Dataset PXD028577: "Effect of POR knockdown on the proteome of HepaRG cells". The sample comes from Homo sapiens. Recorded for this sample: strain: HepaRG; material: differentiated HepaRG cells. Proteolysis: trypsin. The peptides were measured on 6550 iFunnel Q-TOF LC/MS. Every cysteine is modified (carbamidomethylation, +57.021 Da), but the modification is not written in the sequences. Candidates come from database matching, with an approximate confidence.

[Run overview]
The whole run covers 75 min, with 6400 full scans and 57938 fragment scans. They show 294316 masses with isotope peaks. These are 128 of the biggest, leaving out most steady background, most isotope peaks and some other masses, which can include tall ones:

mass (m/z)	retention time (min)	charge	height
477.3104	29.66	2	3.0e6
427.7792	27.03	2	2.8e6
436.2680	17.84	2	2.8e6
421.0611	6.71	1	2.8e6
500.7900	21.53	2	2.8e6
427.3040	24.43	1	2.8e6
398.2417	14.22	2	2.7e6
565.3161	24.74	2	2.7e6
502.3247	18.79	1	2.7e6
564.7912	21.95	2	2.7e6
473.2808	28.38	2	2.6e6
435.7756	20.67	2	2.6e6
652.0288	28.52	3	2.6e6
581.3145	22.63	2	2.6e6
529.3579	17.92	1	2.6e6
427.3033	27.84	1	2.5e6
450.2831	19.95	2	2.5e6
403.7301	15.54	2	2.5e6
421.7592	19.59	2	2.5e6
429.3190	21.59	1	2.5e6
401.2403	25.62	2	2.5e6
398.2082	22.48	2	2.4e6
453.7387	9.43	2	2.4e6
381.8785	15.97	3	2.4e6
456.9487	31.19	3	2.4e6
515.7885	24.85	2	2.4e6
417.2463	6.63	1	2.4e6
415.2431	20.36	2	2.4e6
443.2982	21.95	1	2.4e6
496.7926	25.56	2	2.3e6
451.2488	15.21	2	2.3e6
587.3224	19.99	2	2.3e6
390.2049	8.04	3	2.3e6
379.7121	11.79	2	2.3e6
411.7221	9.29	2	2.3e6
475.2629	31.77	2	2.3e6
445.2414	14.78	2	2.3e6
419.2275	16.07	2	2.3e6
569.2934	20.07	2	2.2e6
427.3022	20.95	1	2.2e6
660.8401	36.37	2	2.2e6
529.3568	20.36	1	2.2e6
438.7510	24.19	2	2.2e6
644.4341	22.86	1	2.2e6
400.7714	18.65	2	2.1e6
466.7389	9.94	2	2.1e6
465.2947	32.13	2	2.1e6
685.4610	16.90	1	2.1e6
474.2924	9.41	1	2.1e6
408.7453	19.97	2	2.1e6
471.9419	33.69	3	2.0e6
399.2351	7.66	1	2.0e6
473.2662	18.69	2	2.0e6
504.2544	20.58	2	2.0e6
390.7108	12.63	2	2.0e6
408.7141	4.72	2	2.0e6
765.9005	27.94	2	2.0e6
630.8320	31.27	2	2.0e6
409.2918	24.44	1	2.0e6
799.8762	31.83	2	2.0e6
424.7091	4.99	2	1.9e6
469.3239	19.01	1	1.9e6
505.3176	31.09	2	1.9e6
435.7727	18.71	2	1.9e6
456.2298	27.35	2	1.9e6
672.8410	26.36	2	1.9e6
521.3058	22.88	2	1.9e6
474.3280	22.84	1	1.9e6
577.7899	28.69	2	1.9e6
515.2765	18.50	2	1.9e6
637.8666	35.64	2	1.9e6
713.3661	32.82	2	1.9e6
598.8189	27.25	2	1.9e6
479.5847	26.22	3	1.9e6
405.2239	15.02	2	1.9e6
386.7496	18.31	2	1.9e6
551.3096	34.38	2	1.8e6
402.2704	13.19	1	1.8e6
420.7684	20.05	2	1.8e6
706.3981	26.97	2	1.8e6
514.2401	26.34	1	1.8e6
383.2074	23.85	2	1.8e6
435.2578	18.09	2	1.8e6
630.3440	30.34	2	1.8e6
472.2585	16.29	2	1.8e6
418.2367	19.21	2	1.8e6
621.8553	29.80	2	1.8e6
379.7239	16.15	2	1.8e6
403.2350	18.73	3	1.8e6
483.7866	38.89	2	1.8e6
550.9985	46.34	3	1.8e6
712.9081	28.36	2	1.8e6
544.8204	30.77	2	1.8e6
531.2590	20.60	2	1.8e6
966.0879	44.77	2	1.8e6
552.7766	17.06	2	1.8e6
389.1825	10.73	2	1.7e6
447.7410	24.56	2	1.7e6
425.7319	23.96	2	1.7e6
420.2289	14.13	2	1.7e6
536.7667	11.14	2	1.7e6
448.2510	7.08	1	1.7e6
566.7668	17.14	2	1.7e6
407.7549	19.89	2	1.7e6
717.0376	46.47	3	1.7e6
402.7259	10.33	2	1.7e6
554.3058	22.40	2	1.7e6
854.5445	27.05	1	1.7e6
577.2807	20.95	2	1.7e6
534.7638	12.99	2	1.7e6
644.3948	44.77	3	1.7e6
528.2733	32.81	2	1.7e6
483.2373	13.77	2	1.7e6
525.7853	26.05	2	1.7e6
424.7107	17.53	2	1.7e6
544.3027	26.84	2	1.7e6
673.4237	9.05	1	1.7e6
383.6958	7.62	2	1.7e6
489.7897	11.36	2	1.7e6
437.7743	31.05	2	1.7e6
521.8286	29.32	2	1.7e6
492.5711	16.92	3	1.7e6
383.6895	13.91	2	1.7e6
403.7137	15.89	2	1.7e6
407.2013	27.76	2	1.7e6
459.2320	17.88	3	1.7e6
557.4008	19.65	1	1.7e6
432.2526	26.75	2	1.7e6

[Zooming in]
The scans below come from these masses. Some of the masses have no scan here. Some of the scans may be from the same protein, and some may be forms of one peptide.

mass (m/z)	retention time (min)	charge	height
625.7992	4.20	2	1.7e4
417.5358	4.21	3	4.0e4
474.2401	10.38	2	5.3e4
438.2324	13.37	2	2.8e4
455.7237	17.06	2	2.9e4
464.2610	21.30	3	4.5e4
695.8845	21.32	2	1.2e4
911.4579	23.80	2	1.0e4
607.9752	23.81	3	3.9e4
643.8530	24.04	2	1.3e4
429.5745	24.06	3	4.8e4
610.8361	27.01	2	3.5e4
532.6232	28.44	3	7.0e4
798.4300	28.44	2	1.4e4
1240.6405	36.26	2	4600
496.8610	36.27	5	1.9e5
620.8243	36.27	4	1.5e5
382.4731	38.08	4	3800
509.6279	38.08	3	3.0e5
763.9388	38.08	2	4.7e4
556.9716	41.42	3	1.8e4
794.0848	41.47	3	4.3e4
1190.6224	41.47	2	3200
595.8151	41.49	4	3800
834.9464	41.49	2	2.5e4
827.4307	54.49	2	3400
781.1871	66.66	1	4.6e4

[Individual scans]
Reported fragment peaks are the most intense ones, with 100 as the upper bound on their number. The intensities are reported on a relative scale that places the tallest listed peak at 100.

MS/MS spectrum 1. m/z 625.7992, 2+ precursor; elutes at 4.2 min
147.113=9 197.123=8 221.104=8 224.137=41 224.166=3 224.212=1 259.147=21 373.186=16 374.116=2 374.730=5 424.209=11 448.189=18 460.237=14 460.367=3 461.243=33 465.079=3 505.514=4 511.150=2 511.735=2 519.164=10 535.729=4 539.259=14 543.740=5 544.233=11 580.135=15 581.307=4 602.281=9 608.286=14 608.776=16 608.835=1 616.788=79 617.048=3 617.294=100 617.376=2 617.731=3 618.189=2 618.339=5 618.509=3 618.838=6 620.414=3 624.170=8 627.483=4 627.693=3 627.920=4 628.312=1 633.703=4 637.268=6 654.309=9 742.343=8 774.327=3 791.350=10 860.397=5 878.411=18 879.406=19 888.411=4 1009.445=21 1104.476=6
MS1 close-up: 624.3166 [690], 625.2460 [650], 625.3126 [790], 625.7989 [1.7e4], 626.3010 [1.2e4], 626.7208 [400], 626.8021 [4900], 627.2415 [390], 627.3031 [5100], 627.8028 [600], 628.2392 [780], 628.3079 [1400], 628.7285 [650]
Peak assignments:
y1 +K	147.11
y4 +PSE	460.24
y8	878.41
y9 +M	1009.45
b3 +QLM	373.19
b6 +HSG	654.31
b7 +H	791.35
b8 +P	888.41
b10 +SE	1104.48
y8-H2O	860.40
b2-H2O	224.14
b6-NH3	637.27
b7-NH3	774.33
b10-H2O²⁺	543.74
b10-NH3²⁺	544.23
precursor-H2O²⁺	616.79
precursor-NH3²⁺	617.29
Leading candidate: QLMHSGHPSEK
Match confidence: 99%
Could also be: n/a
Source protein: Spectrin beta chain, non-erythrocytic 1 (SPTBN1, Q01082)

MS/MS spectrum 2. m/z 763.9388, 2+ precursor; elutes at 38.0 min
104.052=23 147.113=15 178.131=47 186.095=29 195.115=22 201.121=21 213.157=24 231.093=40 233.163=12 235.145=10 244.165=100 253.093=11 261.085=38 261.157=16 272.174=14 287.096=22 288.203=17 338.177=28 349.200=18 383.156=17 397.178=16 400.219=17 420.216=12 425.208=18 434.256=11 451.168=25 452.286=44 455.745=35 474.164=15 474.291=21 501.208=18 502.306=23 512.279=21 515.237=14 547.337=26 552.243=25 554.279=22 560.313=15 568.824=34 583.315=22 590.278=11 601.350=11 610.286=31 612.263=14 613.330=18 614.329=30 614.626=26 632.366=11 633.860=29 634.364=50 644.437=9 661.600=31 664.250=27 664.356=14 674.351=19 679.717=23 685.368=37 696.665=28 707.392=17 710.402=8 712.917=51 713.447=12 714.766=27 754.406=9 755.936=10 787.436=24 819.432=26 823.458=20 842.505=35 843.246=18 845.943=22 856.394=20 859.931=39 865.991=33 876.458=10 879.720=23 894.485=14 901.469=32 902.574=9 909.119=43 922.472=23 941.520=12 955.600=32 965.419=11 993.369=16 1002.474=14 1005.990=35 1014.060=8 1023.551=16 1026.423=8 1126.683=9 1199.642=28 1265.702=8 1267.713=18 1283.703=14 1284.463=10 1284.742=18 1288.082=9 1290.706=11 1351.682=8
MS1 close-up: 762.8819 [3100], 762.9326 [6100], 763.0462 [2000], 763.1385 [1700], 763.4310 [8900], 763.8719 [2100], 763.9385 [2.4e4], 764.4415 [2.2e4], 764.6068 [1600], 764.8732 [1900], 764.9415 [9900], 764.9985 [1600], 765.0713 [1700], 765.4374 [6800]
Peak assignments:
y1 +K	147.11
y2 +P	244.17
y5 +QLF	632.37
y7 +PI	842.51
y8 +L	955.60
y11²⁺ +SSH	633.86
y12²⁺ +F	707.39
b2 +LF	261.16
b6	685.37
b9 +PIQ	1023.55
b9²⁺	512.28
b10²⁺ +L	568.82
b11 +F	1283.70
b5-H2O	554.28
b10-NH3²⁺	560.31
b11-H2O	1265.70
a2	233.16
Leading candidate: LFSSHLPIQLFPK
Match confidence: 99%
Could also be: n/a
Source protein: Sulfotransferase 2A1 (SULT2A1, Q06520)

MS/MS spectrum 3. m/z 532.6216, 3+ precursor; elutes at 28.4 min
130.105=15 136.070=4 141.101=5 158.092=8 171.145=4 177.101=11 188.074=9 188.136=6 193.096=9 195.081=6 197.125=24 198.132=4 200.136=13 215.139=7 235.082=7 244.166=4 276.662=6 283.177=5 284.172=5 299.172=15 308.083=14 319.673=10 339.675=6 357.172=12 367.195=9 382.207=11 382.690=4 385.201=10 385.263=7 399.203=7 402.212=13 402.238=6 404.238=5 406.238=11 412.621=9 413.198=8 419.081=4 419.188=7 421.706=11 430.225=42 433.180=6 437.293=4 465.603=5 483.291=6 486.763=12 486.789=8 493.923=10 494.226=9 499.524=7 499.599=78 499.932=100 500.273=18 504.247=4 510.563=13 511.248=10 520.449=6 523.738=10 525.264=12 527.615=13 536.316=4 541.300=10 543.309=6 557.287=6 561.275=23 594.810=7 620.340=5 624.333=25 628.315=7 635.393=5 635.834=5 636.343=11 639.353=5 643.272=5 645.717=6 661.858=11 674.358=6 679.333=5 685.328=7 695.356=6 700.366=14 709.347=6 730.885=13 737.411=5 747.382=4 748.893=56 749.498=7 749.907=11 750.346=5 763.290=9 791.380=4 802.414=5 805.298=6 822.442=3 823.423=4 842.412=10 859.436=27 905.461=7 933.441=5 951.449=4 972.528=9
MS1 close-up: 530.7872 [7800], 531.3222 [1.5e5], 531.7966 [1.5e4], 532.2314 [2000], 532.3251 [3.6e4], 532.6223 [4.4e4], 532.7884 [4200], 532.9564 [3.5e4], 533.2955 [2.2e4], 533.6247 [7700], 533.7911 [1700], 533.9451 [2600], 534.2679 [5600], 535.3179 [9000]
Peak assignments:
y3 +GYK	367.20
y4 +H	504.25
y5 +G	561.28
y6 +I	674.36
y7 +Q	802.41
y8 +G	859.44
y8²⁺	430.23
y9 +L	972.53
y9²⁺	486.76
y10²⁺ +I	543.31
y13²⁺ +EAN	700.37
y14²⁺ +P	748.89
y14³⁺	499.60
b2 +VP	197.13
b5 +EAN	511.25
b6 +I	624.33
b7 +L	737.41
y8-NH3	842.41
y8-NH3²⁺	421.71
b5-NH3	494.23
b9-NH3	905.46
int. ANI	299.17
int. PEANI	525.26
y14³⁺ 13C	499.93
Leading candidate: VPEANILGQIGHGYK
Match confidence: 99%
Could also be: n/a
Source protein: Short/branched chain specific acyl-CoA dehydrogenase, mitochondrial (ACADSB, P45954)

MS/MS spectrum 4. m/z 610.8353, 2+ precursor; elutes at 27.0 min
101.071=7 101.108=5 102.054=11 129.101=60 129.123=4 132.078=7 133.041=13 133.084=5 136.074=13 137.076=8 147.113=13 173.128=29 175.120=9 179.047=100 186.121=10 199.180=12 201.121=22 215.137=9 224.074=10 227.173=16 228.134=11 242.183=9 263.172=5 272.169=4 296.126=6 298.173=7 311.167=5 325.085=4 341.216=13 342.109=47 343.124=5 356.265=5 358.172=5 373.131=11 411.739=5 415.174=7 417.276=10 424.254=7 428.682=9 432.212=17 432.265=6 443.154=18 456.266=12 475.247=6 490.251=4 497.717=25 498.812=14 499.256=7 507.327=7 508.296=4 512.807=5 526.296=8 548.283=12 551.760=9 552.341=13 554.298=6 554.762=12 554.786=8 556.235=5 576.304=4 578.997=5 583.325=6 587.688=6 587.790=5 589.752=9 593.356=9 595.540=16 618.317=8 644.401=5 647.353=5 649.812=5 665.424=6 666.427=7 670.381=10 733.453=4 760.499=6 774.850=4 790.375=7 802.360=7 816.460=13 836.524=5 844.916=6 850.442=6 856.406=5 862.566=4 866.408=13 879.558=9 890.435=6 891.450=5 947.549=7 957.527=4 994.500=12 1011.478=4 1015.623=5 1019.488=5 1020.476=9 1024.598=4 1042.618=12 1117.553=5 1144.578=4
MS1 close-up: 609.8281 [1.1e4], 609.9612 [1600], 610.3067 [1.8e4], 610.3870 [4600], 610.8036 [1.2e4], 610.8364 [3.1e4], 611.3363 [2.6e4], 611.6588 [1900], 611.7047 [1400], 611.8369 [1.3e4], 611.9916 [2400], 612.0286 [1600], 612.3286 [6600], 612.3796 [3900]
Peak assignments:
y1 +C	179.05
y2 +Y	342.11
y3 +T	443.15
y4 +L	556.24
y8	866.41
y9 +K	994.50
y10²⁺ +L	554.30
b2 +LL	227.17
b7	665.42
b9 +LT	879.56
b10 +Y	1042.62
b8-H2O	760.50
b10-H2O	1024.60
b10-H2O²⁺	512.81
a2	199.18
int. PGGV	311.17
int. PGGVL	424.25
imm. C(cam)	133.04
imm. Y	136.07
Leading candidate: LLKPGGVLTYC
Match confidence: 99%
Could also be: n/a
Source protein: Guanidinoacetate N-methyltransferase (GAMT, Q14353)

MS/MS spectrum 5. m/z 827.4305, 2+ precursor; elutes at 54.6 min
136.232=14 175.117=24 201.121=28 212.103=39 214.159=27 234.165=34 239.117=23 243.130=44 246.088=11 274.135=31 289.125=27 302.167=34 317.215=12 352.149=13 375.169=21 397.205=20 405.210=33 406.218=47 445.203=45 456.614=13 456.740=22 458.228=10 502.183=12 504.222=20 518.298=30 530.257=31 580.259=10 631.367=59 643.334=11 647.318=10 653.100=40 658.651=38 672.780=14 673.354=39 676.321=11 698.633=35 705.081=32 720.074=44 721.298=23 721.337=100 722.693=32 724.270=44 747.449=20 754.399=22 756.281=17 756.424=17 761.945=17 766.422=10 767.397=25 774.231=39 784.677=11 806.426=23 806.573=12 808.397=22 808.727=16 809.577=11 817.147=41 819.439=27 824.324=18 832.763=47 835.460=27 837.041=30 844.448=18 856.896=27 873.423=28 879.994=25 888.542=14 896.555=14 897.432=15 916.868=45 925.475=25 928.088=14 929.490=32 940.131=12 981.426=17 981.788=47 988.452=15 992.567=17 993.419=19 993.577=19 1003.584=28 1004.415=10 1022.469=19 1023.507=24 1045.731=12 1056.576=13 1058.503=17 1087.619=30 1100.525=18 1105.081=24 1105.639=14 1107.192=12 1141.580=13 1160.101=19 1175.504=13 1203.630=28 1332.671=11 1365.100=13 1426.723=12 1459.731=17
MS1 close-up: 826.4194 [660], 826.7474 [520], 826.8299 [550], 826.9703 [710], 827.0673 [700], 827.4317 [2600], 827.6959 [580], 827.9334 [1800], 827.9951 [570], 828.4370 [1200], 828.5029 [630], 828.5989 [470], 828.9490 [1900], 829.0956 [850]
Peak assignments: -
Leading candidate: no confident match

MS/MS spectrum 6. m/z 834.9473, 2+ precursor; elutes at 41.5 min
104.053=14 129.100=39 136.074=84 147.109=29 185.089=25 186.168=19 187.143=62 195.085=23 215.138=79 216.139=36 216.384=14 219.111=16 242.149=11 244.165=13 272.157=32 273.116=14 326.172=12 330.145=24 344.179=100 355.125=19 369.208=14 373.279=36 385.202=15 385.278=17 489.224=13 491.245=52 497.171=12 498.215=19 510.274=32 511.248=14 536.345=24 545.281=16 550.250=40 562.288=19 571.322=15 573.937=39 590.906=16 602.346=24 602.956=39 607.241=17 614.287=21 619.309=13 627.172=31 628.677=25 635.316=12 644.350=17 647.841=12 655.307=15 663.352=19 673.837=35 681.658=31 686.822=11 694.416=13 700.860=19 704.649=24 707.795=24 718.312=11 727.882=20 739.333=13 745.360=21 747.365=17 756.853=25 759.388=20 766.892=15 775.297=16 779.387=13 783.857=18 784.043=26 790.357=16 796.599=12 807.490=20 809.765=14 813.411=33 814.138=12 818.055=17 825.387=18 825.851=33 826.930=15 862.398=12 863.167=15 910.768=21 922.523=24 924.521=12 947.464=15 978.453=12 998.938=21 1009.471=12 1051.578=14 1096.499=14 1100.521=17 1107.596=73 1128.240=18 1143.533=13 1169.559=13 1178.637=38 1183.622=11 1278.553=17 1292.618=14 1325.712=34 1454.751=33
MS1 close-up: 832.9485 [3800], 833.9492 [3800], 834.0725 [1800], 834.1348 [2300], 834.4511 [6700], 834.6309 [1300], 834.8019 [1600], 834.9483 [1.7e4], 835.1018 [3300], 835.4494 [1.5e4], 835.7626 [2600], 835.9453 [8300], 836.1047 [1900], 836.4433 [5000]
Peak assignments:
y3 +LLK	373.28
y4 +Y	536.35
y6 +SA	694.42
y7 +L	807.49
y8 +D	922.52
y10 +GQ	1107.60
y11 +A	1178.64
y12 +F	1325.71
y12²⁺	663.35
y13 +E	1454.75
y13²⁺	727.88
b2 +TL	215.14
b3 +E	344.18
b4 +F	491.25
b5 +A	562.29
b6 +G	619.31
b7 +Q	747.37
b8 +D	862.40
b3-H2O	326.17
a2	187.14
imm. Y	136.07
Leading candidate: TLEFAGQDLSAYLLK
Match confidence: 99%
Could also be: n/a
Source protein: Actin-like protein 8 (ACTL8, Q9H568)

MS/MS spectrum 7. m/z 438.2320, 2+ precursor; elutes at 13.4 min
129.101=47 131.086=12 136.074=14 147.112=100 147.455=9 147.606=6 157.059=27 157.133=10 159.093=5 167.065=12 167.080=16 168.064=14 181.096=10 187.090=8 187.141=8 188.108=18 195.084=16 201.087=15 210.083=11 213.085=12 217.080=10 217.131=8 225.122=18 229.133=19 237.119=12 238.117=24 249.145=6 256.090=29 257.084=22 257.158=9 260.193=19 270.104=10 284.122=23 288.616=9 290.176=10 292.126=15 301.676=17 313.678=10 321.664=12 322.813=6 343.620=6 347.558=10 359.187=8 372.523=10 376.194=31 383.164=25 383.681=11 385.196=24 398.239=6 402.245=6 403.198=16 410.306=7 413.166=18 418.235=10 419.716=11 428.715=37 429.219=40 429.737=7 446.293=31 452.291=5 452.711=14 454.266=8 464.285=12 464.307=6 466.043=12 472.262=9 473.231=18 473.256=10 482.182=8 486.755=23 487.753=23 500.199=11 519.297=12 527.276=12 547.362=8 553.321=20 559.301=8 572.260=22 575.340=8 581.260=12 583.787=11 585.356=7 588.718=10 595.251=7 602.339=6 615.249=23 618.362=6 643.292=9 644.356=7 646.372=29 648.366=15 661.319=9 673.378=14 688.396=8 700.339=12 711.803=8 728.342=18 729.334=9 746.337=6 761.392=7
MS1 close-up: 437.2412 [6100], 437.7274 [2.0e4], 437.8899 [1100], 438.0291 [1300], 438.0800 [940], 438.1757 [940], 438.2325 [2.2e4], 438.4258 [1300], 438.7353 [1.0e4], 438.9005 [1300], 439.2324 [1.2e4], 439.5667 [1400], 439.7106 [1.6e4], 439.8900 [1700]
Peak assignments: -
Leading candidate: no peptide assigned

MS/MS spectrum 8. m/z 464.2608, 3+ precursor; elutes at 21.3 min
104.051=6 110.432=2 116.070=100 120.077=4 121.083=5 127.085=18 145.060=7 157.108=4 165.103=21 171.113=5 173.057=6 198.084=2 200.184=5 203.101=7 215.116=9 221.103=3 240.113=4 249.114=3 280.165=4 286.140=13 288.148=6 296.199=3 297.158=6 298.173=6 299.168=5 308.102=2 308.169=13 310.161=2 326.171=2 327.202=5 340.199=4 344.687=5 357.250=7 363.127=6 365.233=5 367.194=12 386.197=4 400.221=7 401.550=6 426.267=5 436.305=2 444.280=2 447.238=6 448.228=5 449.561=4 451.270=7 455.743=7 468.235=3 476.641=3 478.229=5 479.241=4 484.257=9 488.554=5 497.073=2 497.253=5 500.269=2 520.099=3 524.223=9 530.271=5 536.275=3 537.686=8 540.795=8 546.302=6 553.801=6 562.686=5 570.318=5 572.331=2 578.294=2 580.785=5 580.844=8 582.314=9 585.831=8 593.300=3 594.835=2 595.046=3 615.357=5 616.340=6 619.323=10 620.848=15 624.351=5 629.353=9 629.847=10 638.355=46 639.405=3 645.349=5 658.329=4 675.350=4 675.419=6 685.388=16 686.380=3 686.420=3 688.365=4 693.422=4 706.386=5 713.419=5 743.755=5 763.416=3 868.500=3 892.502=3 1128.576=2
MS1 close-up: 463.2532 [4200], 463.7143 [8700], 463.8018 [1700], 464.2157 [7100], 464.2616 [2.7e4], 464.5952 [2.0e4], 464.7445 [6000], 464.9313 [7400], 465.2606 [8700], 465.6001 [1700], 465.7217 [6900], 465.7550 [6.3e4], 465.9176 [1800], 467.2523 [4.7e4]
Peak assignments:
y1 +P	116.07
y2 +S	203.10
y5 +PSL	500.27
y7 +GK	685.39
b2 +GI	171.11
b3 +H	308.17
b6 +TSP	593.30
b6²⁺	297.16
b7 +L	706.39
b8 +G	763.42
b12²⁺	594.84
b13²⁺ +S	638.36
y3-H2O	298.17
b6-H2O²⁺	288.15
b7-H2O	688.37
b7-H2O²⁺	344.69
b12-H2O²⁺	585.83
b13-H2O²⁺	629.35
b13-NH3²⁺	629.85
int. TSP	286.14
int. KPSL	426.27
Leading candidate: GIHTSPLGKPSLSP
Match confidence: 99%
Could also be: n/a
Source protein: Isoform 2 of Fibrinogen alpha chain (FGA, P02671-2)

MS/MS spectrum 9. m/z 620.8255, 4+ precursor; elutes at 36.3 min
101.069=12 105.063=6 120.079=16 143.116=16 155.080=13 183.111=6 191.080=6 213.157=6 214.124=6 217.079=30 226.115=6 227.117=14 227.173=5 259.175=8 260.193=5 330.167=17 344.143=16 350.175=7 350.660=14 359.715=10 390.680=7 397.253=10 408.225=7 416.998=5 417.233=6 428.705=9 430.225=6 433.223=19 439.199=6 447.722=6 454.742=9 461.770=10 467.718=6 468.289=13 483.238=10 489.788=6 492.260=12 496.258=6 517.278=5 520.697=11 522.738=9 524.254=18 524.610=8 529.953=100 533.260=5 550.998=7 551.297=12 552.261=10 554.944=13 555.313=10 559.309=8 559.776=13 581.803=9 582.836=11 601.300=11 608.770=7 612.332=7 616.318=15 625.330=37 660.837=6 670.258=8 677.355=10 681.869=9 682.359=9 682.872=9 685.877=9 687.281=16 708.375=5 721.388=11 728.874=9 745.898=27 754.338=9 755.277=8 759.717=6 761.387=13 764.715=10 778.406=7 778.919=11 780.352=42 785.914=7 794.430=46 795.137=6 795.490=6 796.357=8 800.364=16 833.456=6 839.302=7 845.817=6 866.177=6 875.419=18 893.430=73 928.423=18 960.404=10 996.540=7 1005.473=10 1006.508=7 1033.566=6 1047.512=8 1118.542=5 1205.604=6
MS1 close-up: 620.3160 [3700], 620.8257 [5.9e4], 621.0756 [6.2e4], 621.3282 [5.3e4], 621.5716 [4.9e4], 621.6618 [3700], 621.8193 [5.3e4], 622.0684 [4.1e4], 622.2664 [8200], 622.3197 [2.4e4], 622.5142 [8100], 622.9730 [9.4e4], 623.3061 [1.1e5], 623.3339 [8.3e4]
Peak assignments:
y2 +KL	260.19
y3 +H	397.25
y4 +A	468.29
y6²⁺ +LH	359.72
y7 +D	833.46
y7²⁺	417.23
y9 +LS	1033.57
y10²⁺ +E	581.80
y11²⁺ +S	625.33
y12²⁺ +L	681.87
y14²⁺ +GA	745.90
y15²⁺ +P	794.43
y15³⁺	529.95
b7	780.35
b7²⁺	390.68
b8 +L	893.43
b10 +PG	1047.51
b10²⁺	524.25
b11 +A	1118.54
b11²⁺	559.78
b12²⁺ +L	616.32
y7-H2O²⁺	408.23
y13-H2O²⁺	708.38
y15-NH3²⁺	785.91
b8-H2O	875.42
a2	143.12
int. PG	155.08
int. SE	217.08
int. LDD	344.14
Leading candidate: AVEHLDDLPGALSELSDLHAHKL
Match confidence: 99%
Could also be: n/a
Source protein: Hemoglobin subunit alpha (HBA, P01966, Bos taurus) (or a close relative), a common contaminant

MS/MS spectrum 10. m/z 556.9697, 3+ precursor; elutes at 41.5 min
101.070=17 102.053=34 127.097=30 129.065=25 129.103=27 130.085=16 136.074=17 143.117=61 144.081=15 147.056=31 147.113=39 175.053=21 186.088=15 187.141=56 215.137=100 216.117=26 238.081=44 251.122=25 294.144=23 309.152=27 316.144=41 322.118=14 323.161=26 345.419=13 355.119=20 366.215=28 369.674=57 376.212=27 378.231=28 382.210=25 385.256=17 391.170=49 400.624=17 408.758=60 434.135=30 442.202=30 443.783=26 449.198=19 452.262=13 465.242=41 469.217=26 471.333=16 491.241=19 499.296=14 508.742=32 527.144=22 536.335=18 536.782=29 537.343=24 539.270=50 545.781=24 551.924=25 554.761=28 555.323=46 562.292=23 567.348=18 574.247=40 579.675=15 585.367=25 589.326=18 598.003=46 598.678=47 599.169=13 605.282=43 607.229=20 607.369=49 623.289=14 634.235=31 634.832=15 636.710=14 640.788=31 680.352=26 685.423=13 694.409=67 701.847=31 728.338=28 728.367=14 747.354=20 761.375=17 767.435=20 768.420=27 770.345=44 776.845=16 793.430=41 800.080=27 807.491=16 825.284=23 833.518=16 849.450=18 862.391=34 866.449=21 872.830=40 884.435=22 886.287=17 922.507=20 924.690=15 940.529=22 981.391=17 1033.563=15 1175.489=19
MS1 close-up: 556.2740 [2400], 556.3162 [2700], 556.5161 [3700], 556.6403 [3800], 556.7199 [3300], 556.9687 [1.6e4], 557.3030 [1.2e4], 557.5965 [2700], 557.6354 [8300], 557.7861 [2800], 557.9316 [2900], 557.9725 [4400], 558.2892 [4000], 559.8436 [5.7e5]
The same neutral mass as scan 6, at another charge and at about the same time. Shared peaks include that scan's b4, b5, b7, b8, y4, y6, y7 and y8.
Peak assignments:
y1 +K	147.11
y3²⁺ +LL	187.14
y4 +Y	536.34
y5 +A	607.37
y6 +S	694.41
y7 +L	807.49
y8 +D	922.51
b2 +TL	215.14
b4 +EF	491.24
b5 +A	562.29
b7 +GQ	747.35
b8 +D	862.39
y1-H2O	129.10
y1-NH3	130.09
y9-NH3	1033.56
y10-NH3²⁺	545.78
imm. Q	101.07
imm. E	102.05
imm. Y	136.07
Leading candidate: TLEFAGQDLSAYLLK
Match confidence: 90%
Could also be: n/a
Source protein: Actin-like protein 8 (ACTL8, Q9H568)

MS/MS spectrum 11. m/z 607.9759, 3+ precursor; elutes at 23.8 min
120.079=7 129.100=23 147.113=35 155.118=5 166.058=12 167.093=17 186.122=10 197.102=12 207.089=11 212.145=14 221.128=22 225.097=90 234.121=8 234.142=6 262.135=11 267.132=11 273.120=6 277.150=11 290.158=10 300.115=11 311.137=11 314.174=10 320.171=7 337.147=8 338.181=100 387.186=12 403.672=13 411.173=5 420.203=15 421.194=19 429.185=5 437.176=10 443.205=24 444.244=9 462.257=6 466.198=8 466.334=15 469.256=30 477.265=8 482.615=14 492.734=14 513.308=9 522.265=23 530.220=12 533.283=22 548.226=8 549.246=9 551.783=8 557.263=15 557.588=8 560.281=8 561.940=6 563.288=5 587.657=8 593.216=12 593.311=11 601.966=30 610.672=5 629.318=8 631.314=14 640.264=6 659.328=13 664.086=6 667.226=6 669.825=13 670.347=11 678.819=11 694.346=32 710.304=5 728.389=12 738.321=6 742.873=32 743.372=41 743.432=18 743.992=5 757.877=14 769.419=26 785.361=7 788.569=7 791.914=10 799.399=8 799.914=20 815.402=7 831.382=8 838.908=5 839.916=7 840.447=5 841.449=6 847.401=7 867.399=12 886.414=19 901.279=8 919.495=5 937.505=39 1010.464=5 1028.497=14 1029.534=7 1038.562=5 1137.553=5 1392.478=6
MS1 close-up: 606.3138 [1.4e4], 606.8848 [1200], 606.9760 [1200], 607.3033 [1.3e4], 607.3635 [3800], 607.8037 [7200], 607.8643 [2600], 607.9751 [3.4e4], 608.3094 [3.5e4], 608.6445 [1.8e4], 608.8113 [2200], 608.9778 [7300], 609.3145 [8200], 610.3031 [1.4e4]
Peak assignments:
y1 +K	147.11
y2 +D	262.14
y4 +SL	462.26
y5 +A	533.28
y6 +H	670.35
y7 +V	769.42
y8 +A	840.45
y9 +P	937.51
y9²⁺	469.26
y10 +T	1038.56
y11²⁺ +F	593.31
y13²⁺ +SD	694.35
y14²⁺ +P	742.87
y15²⁺ +L	799.40
b2 +SH	225.10
b3 +L	338.18
b5 +PS	522.27
b8²⁺ +DFT	443.21
y1-H2O	129.10
y4-H2O	444.24
y9-H2O	919.50
b2-H2O	207.09
b3-H2O	320.17
b8-H2O	867.40
a2	197.10
precursor-H2O³⁺	601.97
int. PSD	300.12
int. ASLD	387.19
int. PAVHAS	563.29
imm. F	120.08
y14²⁺ 13C	743.37
Leading candidate: SHLPSDFTPAVHASLDK
Match confidence: 99%
Could also be: n/a
Source protein: Hemoglobin subunit alpha (HBA, P01966, Bos taurus) (or a close relative), a common contaminant

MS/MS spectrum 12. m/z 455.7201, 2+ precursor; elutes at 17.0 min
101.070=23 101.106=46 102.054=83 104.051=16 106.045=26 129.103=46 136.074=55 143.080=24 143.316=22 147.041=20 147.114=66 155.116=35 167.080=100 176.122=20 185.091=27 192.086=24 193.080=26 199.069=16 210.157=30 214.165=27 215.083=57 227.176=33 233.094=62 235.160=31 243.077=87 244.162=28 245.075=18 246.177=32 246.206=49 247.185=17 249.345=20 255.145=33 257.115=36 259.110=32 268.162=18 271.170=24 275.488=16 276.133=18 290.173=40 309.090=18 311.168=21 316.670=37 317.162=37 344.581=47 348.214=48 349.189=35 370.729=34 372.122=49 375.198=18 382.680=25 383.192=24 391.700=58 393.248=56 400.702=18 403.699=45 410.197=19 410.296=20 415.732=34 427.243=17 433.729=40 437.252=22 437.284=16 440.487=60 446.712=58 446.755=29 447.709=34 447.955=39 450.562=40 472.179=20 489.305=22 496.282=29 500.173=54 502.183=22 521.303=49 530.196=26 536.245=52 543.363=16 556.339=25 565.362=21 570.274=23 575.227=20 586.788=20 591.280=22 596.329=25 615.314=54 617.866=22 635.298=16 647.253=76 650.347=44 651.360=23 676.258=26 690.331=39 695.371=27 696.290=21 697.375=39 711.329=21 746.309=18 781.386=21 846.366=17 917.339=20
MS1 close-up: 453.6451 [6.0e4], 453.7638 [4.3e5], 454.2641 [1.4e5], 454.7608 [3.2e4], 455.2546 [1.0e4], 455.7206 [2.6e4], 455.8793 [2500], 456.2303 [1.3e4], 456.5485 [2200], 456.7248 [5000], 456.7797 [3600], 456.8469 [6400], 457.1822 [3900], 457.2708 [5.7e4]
Peak assignments:
y1 +K	147.11
y2 +V	246.18
y3 +F	393.25
y4 +Q	521.30
y5 +E	650.35
y6 +M	781.39
y1-H2O	129.10
y5-H2O²⁺	316.67
y5-NH3²⁺	317.16
y6-NH3²⁺	382.68
b2-H2O	243.08
b3-H2O	372.12
b4-H2O	500.17
b5-H2O	647.25
b6-H2O	746.31
a1	102.05
a2	233.09
precursor-H2O²⁺	446.71
int. QFV	375.20
imm. Q	101.07
imm. K	101.11
imm. M	104.05
Leading candidate: EMEQFVK
Match confidence: 99%
Could also be: n/a
Source protein: Testin (TES, Q9UGI8)

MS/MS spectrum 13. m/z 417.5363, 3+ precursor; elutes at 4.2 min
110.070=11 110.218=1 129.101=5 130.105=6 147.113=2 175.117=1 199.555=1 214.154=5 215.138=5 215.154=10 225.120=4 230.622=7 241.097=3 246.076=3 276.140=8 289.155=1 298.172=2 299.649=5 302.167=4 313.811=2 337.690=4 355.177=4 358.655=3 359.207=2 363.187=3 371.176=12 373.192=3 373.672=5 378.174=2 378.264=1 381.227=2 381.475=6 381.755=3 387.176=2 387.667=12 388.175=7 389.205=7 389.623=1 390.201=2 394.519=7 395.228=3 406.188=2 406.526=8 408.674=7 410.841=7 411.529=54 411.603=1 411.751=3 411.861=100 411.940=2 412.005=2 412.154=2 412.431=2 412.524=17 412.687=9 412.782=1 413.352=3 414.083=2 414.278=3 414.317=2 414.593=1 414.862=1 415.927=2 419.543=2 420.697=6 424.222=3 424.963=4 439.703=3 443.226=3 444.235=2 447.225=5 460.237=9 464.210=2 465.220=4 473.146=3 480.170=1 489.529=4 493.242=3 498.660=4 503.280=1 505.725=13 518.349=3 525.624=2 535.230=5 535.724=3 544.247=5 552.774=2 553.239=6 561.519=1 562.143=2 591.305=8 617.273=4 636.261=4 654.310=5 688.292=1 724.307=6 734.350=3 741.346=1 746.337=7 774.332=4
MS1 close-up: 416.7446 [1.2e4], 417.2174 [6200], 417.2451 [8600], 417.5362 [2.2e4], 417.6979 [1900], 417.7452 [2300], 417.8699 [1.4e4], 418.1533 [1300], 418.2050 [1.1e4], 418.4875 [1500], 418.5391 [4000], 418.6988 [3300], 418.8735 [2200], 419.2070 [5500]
Same neutral mass as scan 1, in a different charge state and at about the same time. The peaks in common include that scan's b3, b6, y1 and y4.
Peak assignments:
y1 +K	147.11
y3 +SE	363.19
y4 +P	460.24
y4²⁺	230.62
y7 +SGH	741.35
y7²⁺	371.18
y8²⁺ +H	439.70
b3 +QLM	373.19
b6 +HSG	654.31
y1-H2O	129.10
y7-NH3	724.31
y10-H2O²⁺	552.77
b2-NH3	225.12
b3-H2O	355.18
b7-NH3	774.33
b7-H2O²⁺	387.18
b7-NH3²⁺	387.67
a2	214.15
precursor-H2O³⁺	411.53
precursor-NH3³⁺	411.86
imm. H	110.07
Leading candidate: QLMHSGHPSEK
Match confidence: 98%
Could also be: n/a
Source protein: Spectrin beta chain, non-erythrocytic 1 (SPTBN1, Q01082)

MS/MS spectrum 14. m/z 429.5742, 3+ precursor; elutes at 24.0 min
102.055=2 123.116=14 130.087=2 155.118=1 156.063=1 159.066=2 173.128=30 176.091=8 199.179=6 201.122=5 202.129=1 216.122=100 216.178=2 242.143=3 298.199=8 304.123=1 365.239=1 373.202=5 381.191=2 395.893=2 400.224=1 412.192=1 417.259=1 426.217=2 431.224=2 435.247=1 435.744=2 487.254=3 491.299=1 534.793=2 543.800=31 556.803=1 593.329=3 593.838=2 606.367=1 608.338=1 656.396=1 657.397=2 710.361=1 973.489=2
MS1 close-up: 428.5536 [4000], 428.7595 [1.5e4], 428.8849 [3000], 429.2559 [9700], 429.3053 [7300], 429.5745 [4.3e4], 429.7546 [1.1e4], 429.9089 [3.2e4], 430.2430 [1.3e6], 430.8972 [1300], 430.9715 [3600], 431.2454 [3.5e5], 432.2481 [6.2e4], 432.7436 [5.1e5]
Peak assignments:
y6	608.34
y7²⁺ +H	373.20
y9 +ID	973.49
y9²⁺	487.25
y10²⁺ +I	543.80
y11²⁺ +V	593.33
y11³⁺	395.89
b2 +TV	201.12
y1-NH3	130.09
y10-H2O²⁺	534.79
a2	173.13
Leading candidate: TVIIDHGSGFLK
Match confidence: 90%
Could also be: n/a
Source protein: Actin-like protein 8 (ACTL8, Q9H568)

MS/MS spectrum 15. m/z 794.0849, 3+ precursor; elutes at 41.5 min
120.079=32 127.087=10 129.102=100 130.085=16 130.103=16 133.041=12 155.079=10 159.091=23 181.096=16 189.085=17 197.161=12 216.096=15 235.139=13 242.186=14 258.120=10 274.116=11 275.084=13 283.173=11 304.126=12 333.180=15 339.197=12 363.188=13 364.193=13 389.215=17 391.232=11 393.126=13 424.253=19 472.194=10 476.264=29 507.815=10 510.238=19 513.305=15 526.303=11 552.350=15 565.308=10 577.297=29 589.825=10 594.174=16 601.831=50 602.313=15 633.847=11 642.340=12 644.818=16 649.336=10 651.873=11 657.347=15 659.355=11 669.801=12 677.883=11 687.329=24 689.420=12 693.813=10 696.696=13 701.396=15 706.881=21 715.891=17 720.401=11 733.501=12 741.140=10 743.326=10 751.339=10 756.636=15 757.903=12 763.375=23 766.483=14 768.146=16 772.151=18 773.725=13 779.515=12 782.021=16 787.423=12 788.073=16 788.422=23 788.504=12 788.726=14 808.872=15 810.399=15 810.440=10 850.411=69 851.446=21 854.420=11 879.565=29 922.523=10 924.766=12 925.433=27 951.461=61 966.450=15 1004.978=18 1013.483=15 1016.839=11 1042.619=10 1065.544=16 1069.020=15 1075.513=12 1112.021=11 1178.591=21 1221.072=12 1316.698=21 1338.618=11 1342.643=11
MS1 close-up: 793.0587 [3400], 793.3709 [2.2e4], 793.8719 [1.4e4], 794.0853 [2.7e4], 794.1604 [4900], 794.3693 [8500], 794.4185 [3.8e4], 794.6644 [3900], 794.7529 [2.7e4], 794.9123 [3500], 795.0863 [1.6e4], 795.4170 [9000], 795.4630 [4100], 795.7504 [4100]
Compared with scan 4, this peptide measures about 1159.58 Da heavier. The peaks in common include that scan's b9 and b10. Moved by the same mass: scan 4's y1 to 1338.62 (y11 here).
Peak assignments:
y3 +LMK	391.23
y5 +GE	577.30
y6 +W	763.38
y7 +S	850.41
y8 +T	951.46
y10 +NL	1178.59
y11 +C	1338.62
y11²⁺	669.80
y12²⁺ +Y	751.34
y18²⁺	1013.48
b9	879.57
b10 +Y	1042.62
b11²⁺ +C	601.83
b12 +N	1316.70
y1-H2O	129.10
y1-NH3	130.09
y18-NH3²⁺	1004.98
y19-NH3²⁺	1069.02
b10-NH3²⁺	513.31
b13-NH3²⁺	706.88
precursor-H2O³⁺	788.07
precursor-NH3³⁺	788.42
int. KPG	283.17
int. PGGVL	424.25
imm. C(cam)	133.04
imm. W	159.09
y1-H2O 13C	130.10
Leading candidate: LLKPGGVLTYCNLTSWGELMK
Match confidence: 98%
Could also be: n/a
Source protein: Guanidinoacetate N-methyltransferase (GAMT, Q14353)

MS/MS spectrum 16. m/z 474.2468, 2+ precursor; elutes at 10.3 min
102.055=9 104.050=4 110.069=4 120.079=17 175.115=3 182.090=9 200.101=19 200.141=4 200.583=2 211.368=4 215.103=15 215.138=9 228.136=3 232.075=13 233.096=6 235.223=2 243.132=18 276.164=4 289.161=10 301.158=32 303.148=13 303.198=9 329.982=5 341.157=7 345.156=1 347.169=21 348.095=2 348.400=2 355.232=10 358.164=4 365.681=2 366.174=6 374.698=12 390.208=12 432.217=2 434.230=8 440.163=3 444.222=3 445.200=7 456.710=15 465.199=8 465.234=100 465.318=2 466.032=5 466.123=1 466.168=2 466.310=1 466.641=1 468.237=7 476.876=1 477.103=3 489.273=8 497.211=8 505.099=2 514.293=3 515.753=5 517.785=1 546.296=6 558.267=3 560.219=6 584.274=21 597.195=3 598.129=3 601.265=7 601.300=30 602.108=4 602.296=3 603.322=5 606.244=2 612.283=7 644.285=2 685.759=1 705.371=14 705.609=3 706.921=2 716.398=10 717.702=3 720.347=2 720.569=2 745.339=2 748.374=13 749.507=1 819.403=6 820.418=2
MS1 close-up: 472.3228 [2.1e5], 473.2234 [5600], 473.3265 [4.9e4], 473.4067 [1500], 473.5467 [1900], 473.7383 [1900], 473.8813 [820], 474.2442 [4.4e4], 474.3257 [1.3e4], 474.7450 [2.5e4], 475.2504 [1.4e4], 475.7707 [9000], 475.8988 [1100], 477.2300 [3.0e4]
Peak assignments: -
Leading candidate: no confident match
Some peaks fit a peptide that may have been co-isolated: QAFPNTNR (2+), giving b2 200.10, y2 289.16, b3 347.17, y3 390.21, b4 444.22, b5 558.27, y6 748.37

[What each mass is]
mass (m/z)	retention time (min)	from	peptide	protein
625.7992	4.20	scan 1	QLMHSGHPSEK	SPTBN1
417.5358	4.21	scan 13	QLMHSGHPSEK	SPTBN1
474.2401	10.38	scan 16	unassigned	-
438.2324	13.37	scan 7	unassigned	-
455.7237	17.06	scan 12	EMEQFVK	TES
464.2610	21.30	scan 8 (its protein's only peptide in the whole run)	GIHTSPLGKPSLSP	FGA (rests on one peptide)
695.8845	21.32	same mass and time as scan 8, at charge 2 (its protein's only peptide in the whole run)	GIHTSPLGKPSLSP	FGA (rests on one peptide)
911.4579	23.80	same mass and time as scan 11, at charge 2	SHLPSDFTPAVHASLDK	HBA of Bos taurus (or a close relative), a contaminant
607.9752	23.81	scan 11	SHLPSDFTPAVHASLDK	HBA of Bos taurus (or a close relative), a contaminant
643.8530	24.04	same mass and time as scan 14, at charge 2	TVIIDHGSGFLK	ACTL8
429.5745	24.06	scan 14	TVIIDHGSGFLK	ACTL8
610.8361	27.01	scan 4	LLKPGGVLTYC	GAMT
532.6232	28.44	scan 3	VPEANILGQIGHGYK	ACADSB
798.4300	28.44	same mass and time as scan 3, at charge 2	VPEANILGQIGHGYK	ACADSB
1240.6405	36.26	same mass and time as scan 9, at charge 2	AVEHLDDLPGALSELSDLHAHKL	HBA of Bos taurus (or a close relative), a contaminant
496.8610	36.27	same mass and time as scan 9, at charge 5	AVEHLDDLPGALSELSDLHAHKL	HBA of Bos taurus (or a close relative), a contaminant
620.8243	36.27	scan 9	AVEHLDDLPGALSELSDLHAHKL	HBA of Bos taurus (or a close relative), a contaminant
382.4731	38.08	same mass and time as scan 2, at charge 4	LFSSHLPIQLFPK	SULT2A1
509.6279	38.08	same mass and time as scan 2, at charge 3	LFSSHLPIQLFPK	SULT2A1
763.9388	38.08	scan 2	LFSSHLPIQLFPK	SULT2A1
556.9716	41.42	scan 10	TLEFAGQDLSAYLLK	ACTL8
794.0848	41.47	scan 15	LLKPGGVLTYCNLTSWGELMK	GAMT
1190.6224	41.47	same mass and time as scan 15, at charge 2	LLKPGGVLTYCNLTSWGELMK	GAMT
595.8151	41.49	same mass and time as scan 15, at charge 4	LLKPGGVLTYCNLTSWGELMK	GAMT
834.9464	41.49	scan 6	TLEFAGQDLSAYLLK	ACTL8
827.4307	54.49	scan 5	unassigned	-
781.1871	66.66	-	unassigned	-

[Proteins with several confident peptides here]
- Scans 4 and 15: 2 peptides of Guanidinoacetate N-methyltransferase (GAMT, Q14353). These scans cover residues 159-179 of its 236 residues.
- Scans 6, 10 and 14: 2 peptides of Actin-like protein 8 (ACTL8, Q9H568). These scans cover residues 5-16 and 172-186 of its 366 residues.
- Scans 9 and 11: 2 peptides of Hemoglobin subunit alpha (HBA, P01966, Bos taurus), a common contaminant. These scans cover residues 70-92 and 112-128 of its 142 residues.